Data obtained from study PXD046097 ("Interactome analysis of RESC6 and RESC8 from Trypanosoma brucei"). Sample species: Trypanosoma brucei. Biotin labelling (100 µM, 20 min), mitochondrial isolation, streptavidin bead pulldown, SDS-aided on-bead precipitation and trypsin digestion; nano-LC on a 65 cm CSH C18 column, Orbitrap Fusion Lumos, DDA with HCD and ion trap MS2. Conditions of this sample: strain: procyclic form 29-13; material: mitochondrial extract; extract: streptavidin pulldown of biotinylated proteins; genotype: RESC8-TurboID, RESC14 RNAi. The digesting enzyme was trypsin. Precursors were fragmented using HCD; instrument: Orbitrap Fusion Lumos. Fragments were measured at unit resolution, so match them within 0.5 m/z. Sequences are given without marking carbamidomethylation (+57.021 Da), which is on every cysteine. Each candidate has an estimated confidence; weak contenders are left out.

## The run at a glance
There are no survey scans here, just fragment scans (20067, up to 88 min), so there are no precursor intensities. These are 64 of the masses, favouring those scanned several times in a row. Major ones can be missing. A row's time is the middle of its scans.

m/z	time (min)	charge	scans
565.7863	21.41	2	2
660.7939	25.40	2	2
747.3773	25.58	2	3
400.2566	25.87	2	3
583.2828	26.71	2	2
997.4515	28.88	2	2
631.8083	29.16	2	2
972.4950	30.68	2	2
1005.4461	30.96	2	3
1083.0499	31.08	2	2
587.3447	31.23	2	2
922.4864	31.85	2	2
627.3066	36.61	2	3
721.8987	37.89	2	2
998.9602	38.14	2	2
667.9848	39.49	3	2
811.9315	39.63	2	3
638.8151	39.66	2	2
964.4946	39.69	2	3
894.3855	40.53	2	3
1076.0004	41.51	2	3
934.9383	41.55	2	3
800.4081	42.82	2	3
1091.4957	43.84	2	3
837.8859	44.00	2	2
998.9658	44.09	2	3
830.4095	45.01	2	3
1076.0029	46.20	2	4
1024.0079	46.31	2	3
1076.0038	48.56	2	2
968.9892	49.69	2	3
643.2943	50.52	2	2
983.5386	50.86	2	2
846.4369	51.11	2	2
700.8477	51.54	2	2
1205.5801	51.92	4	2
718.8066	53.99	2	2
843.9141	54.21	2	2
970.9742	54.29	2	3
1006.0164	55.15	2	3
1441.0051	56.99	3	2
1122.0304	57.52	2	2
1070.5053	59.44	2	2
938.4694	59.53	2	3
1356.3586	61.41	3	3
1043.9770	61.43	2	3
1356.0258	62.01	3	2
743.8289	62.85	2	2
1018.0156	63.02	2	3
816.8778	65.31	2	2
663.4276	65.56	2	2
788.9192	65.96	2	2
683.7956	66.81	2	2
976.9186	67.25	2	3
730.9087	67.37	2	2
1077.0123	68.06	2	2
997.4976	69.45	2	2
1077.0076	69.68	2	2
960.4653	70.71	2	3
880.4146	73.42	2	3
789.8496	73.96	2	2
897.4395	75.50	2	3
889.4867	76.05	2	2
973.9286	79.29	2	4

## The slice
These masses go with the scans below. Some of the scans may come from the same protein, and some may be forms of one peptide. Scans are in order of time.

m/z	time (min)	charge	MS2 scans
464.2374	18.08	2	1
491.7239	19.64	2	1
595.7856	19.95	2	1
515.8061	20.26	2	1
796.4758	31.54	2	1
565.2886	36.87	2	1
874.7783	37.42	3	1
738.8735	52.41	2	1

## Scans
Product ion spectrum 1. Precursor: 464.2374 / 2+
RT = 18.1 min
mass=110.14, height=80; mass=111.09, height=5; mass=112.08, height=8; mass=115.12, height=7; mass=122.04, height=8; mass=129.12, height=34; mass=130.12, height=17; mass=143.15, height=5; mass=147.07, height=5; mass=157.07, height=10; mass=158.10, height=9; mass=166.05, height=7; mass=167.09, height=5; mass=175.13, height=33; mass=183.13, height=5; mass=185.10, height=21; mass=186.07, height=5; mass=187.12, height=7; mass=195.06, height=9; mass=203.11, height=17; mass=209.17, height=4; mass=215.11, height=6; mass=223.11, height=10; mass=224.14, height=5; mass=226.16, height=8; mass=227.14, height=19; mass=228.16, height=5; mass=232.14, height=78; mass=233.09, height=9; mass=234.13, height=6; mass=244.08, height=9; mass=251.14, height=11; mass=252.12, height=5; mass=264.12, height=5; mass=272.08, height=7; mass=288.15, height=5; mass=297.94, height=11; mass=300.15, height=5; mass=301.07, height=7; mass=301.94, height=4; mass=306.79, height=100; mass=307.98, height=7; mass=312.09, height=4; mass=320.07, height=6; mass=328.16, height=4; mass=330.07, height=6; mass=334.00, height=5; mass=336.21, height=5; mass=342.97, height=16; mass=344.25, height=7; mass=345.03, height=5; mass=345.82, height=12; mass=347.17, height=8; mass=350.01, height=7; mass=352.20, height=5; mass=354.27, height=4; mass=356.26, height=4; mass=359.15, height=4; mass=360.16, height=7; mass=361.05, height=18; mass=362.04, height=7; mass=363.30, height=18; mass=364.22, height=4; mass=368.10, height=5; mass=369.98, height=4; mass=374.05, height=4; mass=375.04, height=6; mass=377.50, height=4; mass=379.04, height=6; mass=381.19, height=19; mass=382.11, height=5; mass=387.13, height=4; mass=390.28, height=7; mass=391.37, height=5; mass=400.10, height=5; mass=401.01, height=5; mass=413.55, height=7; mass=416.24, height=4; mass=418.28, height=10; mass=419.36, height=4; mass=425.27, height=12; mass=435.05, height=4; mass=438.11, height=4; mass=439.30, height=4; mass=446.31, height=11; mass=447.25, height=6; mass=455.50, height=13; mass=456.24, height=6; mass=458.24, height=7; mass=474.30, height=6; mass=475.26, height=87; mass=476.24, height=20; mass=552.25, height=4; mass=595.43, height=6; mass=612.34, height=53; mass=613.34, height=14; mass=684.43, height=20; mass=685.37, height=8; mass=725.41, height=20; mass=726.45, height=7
Peak identities:
110.14 immonium H
157.07 y1-H2O
175.13 y1 or a2
185.10 b2-H2O
203.11 b2
215.11 y2-NH3
227.14 b4^2
232.14 y2
306.79 y6^2
347.17 y3
363.30 y7^2
418.28 y4
425.27 a4
455.50 prec-H2O^2
458.24 y5-NH3
475.26 y5
476.24 y5 iso1
612.34 y6
613.34 y6 iso1
725.41 y7
726.45 y7 iso1
Sequence: TTLHGADGR [0.99]
Protein: Uncharacterized protein (Tb09.160.5060, Q38EP6)

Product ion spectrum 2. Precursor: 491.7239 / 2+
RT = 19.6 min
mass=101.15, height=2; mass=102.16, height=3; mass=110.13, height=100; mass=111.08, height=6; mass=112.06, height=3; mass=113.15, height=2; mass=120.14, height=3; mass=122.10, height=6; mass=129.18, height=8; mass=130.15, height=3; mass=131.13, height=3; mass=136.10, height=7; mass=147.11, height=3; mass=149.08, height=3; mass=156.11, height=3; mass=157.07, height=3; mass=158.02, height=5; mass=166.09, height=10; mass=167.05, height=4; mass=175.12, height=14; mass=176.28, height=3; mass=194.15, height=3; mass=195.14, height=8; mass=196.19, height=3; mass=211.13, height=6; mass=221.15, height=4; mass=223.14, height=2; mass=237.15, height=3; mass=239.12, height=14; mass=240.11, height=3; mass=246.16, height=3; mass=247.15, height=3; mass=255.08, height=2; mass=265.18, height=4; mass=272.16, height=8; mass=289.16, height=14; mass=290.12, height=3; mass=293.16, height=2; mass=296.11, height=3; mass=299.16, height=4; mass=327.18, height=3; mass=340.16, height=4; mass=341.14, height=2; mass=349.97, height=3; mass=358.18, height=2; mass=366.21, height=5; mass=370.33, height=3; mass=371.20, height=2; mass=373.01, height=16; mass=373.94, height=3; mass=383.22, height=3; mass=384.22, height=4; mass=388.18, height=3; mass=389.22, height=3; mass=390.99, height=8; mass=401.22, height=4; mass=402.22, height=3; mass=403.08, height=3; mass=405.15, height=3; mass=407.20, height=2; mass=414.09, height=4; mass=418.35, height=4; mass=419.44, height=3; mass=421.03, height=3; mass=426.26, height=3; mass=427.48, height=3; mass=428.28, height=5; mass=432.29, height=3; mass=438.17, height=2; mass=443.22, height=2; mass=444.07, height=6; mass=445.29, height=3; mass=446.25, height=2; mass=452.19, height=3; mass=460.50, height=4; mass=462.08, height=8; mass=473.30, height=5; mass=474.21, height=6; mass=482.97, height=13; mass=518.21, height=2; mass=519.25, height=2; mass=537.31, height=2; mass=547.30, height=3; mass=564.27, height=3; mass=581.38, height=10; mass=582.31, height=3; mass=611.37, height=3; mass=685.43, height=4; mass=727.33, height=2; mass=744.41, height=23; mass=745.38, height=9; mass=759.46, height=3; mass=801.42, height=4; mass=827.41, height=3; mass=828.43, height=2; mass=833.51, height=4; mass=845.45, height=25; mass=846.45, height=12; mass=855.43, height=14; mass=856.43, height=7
Peak identities:
136.10 immonium Y
175.12 y1
211.13 a2
221.15 b2-H2O
239.12 b2
272.16 y2-NH3
289.16 y2
373.01 y5^2
384.22 b3-H2O
401.22 y3-NH3
482.97 prec-H2O^2
547.30 b4-H2O
564.27 y4-NH3
581.38 y4
582.31 y4 iso1
727.33 y5-NH3
744.41 y5
745.38 y5 iso1
827.41 y6-H2O
845.45 y6
846.45 y6 iso1
Sequence: HTYYENR [0.99]
Protein: Uncharacterized protein (Tb09.160.5060, Q38EP6)

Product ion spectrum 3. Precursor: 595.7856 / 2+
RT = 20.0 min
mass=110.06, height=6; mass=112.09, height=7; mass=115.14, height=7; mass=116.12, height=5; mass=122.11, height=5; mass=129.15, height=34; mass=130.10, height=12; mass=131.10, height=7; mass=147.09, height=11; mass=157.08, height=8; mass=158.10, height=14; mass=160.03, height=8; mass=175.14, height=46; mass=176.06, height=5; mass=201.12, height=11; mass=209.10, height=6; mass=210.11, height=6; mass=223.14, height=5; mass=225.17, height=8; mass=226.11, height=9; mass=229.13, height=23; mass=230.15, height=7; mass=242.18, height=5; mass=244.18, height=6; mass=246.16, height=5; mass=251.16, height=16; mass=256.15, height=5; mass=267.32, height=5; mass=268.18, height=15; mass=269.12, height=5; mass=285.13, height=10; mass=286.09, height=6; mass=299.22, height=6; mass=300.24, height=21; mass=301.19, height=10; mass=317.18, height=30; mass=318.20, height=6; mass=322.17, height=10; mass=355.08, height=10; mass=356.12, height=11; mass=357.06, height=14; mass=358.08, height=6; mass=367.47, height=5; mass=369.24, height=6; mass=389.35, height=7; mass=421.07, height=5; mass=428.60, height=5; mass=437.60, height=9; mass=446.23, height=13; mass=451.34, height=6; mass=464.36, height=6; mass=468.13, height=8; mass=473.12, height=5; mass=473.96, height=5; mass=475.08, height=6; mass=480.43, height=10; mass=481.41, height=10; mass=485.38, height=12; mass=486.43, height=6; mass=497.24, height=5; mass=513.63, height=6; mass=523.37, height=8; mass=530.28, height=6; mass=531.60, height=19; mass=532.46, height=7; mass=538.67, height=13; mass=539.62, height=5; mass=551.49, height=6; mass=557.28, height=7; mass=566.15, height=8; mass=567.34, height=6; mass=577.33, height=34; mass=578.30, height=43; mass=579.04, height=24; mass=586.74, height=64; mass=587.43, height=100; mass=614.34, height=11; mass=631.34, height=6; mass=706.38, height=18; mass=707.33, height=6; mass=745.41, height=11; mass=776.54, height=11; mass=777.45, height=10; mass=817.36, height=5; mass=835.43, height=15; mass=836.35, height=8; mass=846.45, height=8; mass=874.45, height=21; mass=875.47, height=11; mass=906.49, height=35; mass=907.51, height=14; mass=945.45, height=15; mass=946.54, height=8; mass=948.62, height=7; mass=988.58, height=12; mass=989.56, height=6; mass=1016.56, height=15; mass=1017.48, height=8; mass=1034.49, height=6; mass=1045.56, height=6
Peak identities:
175.14 y1
246.16 y2
268.18 b2-NH3
285.13 b2
299.22 y3-H2O
300.24 y3-NH3
317.18 y3
356.12 b3
446.23 y4
485.38 b4
577.33 y5
586.74 prec-H2O^2
614.34 b5
706.38 y6
707.33 y6 iso1
745.41 b6
817.36 y7-H2O
835.43 y7
836.35 y7 iso1
846.45 a7
874.45 b7
875.47 b7 iso1
906.49 y8
907.51 y8 iso1
945.45 b8
946.54 b8 iso1
1016.56 b9
1017.48 b9 iso1
1045.56 y9-NH3
Sequence: QRAEEMEAAR [0.99]
Protein: Uncharacterized protein (Tb09.160.5060, Q38EP6)

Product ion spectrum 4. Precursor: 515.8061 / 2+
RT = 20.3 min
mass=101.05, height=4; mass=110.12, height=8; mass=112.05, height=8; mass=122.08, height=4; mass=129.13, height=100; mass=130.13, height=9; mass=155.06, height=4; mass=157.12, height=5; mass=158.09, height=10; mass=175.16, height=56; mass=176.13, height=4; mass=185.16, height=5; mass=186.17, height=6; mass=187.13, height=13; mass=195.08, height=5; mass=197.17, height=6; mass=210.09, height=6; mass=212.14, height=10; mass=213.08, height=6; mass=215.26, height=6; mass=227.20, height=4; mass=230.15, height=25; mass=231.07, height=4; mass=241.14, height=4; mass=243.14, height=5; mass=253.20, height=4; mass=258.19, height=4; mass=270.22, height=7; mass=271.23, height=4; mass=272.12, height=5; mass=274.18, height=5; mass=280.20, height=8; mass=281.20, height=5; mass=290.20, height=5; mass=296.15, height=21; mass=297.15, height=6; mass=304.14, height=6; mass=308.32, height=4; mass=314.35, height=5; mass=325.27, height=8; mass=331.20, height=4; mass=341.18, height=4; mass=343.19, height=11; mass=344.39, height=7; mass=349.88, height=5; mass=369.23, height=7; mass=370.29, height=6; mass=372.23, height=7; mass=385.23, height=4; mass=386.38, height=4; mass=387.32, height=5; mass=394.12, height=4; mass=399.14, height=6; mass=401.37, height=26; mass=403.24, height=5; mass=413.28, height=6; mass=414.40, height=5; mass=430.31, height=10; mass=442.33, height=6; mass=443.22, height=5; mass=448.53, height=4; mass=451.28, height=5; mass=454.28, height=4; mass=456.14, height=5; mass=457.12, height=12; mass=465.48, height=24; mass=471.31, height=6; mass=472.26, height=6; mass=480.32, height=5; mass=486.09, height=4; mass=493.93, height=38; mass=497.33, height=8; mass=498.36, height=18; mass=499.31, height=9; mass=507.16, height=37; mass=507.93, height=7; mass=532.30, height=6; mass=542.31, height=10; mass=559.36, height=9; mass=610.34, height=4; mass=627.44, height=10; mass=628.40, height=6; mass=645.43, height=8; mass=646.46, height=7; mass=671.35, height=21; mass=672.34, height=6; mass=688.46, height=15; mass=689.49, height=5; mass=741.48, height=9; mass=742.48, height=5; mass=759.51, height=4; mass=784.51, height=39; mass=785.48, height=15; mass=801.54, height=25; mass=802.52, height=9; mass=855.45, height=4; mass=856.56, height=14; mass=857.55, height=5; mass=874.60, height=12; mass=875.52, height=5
Peak identities:
157.12 y1-H2O
158.09 y1-NH3
175.16 y1
212.14 b2-H2O
230.15 b2
325.27 b3-H2O
331.20 y2
343.19 b3
401.37 y6^2
413.28 y3-NH3
430.31 y3
454.28 b4-H2O
465.48 y7^2
507.16 prec-H2O^2
542.31 y4-NH3
559.36 y4
671.35 y5-NH3
672.34 y5-NH3 iso1
688.46 y5
689.49 y5 iso1
801.54 y6
802.52 y6 iso1
856.56 b7
857.55 b7 iso1
Sequence: TKLEEVRR [0.98]
Protein: Uncharacterized protein (Tb09.160.5060, Q38EP6)

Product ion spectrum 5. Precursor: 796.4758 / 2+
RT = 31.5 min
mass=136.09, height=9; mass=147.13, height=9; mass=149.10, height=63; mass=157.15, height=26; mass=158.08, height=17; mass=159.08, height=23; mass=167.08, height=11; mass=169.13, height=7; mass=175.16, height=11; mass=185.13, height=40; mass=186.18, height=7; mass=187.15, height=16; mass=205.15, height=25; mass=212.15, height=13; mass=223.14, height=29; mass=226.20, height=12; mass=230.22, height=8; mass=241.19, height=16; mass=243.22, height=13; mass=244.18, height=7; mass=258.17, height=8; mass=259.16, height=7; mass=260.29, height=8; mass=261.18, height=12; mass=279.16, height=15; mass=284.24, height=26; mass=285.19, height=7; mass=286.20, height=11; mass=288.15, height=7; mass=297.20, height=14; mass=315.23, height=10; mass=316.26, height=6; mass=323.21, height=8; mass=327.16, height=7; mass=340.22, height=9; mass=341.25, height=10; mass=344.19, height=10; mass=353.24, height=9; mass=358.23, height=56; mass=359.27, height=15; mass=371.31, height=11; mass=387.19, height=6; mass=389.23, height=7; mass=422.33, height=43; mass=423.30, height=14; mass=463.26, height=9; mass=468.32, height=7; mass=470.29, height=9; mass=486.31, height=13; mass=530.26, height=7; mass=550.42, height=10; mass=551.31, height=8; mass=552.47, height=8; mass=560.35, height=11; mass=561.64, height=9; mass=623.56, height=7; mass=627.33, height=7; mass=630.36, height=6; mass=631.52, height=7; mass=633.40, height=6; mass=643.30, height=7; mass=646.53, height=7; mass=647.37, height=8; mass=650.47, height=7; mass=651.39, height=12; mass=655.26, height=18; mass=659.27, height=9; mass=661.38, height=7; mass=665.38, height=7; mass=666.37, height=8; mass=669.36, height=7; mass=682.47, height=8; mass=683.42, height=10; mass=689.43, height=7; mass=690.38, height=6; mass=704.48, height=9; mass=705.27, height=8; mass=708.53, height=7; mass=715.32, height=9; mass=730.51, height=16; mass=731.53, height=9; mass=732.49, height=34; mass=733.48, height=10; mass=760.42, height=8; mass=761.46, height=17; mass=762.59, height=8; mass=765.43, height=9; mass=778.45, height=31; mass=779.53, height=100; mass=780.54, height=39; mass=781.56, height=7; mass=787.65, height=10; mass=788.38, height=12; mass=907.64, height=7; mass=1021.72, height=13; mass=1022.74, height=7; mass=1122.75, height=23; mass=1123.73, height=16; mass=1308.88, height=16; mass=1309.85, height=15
Peak identities:
147.13 y1
157.15 a2
159.08 immonium W
167.08 b2-H2O
185.13 b2
243.22 y2-H2O
261.18 y2
284.24 b3
340.22 y3-H2O
341.25 y3-NH3
358.23 y3
359.27 y3 iso1
468.32 y4-H2O
470.29 b4
486.31 y4
665.38 y6-NH3
682.47 y6
704.48 y12^2
779.53 y7
780.54 y7 iso1
787.65 prec-H2O^2
907.64 y8
1021.72 y9
1022.74 y9 iso1
1122.75 y10
1123.73 y10 iso1
1308.88 y11
1309.85 y11 iso1
Sequence: AIVWTNKPPVKPNK [0.99]
Protein: Uncharacterized protein (Tb09.160.5060, Q38EP6)

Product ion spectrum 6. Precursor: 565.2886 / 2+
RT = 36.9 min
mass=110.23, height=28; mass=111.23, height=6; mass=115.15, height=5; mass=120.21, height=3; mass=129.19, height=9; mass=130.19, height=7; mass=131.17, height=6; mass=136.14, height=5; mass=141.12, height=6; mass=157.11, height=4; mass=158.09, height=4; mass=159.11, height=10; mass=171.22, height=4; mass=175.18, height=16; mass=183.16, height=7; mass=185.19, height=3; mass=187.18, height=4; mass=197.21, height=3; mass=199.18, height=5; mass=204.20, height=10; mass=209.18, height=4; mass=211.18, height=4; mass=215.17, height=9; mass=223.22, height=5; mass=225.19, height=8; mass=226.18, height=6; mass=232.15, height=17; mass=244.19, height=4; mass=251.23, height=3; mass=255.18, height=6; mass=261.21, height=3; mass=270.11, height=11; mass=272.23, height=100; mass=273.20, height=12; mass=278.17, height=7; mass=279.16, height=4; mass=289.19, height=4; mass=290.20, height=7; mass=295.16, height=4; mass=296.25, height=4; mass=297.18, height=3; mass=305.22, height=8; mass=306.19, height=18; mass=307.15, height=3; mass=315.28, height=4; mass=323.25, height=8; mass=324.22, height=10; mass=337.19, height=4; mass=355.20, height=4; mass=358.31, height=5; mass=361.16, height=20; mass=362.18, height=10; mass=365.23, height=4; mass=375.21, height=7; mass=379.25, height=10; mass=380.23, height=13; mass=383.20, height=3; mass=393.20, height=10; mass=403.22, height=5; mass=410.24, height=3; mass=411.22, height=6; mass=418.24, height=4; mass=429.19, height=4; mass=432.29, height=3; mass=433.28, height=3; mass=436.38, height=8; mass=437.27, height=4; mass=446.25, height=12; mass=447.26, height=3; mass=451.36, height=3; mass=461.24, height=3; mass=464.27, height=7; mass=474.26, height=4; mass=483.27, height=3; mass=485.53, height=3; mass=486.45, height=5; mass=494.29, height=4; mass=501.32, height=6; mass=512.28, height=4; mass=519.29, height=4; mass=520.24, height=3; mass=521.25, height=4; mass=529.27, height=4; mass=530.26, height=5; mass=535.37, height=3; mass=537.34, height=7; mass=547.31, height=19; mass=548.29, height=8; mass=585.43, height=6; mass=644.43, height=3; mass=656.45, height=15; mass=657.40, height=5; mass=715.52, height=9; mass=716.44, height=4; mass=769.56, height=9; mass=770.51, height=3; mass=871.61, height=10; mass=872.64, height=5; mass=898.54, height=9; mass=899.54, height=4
Peak identities:
175.18 y1
204.20 a2
232.15 b2
255.18 y2-NH3
272.23 y2
361.16 b3
446.25 a4
474.26 b4
585.43 y5
644.43 b6
656.45 y6
657.40 y6 iso1
769.56 y7
770.51 y7 iso1
898.54 y8
899.54 y8 iso1
Sequence: ACEIAVVDPR [0.99]
Protein: Uncharacterized protein (Tb09.160.5060, Q38EP6)

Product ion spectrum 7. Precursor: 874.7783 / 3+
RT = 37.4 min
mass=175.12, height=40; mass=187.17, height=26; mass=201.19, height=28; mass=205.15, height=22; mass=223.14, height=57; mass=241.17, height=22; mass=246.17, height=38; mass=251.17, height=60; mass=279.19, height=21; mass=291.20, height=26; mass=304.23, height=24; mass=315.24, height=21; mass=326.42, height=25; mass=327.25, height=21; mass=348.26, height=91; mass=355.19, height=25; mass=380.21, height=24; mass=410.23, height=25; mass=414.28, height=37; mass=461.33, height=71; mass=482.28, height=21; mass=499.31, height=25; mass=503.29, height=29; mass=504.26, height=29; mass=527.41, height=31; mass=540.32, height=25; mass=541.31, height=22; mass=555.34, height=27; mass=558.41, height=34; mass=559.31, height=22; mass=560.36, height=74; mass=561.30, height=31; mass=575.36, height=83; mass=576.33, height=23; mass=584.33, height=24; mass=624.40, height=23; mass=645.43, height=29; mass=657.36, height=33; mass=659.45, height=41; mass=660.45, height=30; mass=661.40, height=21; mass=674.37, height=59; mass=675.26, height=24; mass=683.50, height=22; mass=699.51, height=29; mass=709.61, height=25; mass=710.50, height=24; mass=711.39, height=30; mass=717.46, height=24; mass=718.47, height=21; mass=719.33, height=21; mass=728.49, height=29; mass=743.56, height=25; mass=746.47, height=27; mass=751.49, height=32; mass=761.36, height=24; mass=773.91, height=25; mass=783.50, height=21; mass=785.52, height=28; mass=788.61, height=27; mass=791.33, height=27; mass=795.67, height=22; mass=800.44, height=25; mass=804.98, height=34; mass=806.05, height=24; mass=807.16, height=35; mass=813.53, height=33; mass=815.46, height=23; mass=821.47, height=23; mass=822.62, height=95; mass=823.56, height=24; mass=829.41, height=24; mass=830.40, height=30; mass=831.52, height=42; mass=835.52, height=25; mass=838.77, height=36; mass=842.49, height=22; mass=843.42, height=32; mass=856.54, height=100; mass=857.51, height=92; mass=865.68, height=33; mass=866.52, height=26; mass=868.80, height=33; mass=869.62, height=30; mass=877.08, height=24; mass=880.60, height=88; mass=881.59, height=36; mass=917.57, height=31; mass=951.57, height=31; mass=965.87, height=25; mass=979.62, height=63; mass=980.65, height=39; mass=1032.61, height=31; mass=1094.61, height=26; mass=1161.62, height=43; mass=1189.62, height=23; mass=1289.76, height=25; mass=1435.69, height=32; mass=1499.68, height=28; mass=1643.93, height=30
Peak identities:
175.12 y1
555.34 b5
624.40 a6
645.43 y11^2
751.49 b7
773.91 y13^2
788.61 y7
822.62 y14^2
868.80 prec-H2O^3
880.60 b8
881.59 b8 iso1
917.57 y8
979.62 b9
980.65 b9 iso1
1032.61 y9 or b18^2
1161.62 y10
1289.76 y11
1643.93 y14
Sequence: IRDGLPVEVPQEKEDEQTNVNGR [0.99]
Protein: Uncharacterized protein (Tb09.160.5060, Q38EP6)

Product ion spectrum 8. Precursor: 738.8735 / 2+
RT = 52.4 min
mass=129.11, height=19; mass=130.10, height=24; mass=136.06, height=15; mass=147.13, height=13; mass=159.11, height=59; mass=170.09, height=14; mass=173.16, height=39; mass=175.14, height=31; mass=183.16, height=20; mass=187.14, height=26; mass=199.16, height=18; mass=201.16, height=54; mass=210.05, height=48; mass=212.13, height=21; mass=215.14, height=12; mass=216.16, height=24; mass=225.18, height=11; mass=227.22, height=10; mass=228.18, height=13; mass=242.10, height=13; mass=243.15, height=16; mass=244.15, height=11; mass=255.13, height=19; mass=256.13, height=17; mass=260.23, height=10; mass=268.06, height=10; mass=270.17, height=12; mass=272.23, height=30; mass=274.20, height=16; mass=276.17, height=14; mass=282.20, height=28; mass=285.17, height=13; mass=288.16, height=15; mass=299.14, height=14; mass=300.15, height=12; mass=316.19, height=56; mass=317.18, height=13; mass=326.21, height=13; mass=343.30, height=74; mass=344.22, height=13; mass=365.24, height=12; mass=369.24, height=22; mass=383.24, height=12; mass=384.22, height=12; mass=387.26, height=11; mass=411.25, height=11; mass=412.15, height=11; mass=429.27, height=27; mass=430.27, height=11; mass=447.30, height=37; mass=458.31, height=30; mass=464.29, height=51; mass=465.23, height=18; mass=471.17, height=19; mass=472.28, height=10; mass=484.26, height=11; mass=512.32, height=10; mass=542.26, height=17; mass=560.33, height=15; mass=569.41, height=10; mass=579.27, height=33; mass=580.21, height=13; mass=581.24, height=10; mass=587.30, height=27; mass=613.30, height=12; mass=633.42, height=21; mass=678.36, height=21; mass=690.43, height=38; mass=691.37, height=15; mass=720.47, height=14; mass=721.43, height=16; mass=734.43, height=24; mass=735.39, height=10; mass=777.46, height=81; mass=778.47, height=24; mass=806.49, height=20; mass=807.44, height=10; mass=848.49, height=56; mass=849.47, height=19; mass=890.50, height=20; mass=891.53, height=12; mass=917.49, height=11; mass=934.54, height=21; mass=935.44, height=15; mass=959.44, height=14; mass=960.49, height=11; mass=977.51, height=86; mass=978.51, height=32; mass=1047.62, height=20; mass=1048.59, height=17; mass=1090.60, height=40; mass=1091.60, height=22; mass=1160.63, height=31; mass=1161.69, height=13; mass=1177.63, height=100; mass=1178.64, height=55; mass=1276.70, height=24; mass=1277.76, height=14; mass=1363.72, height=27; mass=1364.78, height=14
Peak identities:
173.16 a2
175.14 y1
183.16 b2-H2O
201.16 b2
272.23 y2 or a3
282.20 b3-H2O
326.21 y3-NH3
343.30 y3
369.24 b4-H2O
387.26 b4
458.31 y4
587.30 y5
734.43 y6
735.39 y6 iso1
848.49 y7
849.47 y7 iso1
890.50 b8
891.53 b8 iso1
977.51 y8
978.51 y8 iso1
1090.60 y9
1091.60 y9 iso1
1160.63 y10-NH3
1161.69 y10-NH3 iso1
1177.63 y10
1178.64 y10 iso1
1276.70 y11
1277.76 y11 iso1
1363.72 y12
1364.78 y12 iso1
Sequence: ISVSLENFEDAPR [0.99]
Protein: Uncharacterized protein (Tb09.160.5060, Q38EP6)

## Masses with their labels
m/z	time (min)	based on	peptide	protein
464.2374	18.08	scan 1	TTLHGADGR	Uncharacterized protein (Q38EP6)
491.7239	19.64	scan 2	HTYYENR	Uncharacterized protein (Q38EP6)
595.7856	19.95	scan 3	QRAEEMEAAR	Uncharacterized protein (Q38EP6)
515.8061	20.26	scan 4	TKLEEVRR	Uncharacterized protein (Q38EP6)
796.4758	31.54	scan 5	AIVWTNKPPVKPNK	Uncharacterized protein (Q38EP6)
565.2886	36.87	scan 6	ACEIAVVDPR	Uncharacterized protein (Q38EP6)
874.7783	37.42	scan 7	IRDGLPVEVPQEKEDEQTNVNGR	Uncharacterized protein (Q38EP6)
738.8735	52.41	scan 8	ISVSLENFEDAPR	Uncharacterized protein (Q38EP6)

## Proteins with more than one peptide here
- Scans 1, 2, 3, 4, 5, 6, 7 and 8: 8 peptides of Uncharacterized protein (Tb09.160.5060, Q38EP6). These scans cover residues 68-94, 107-116, 140-146, 149-179, 239-247 and 290-299 of its 362 residues.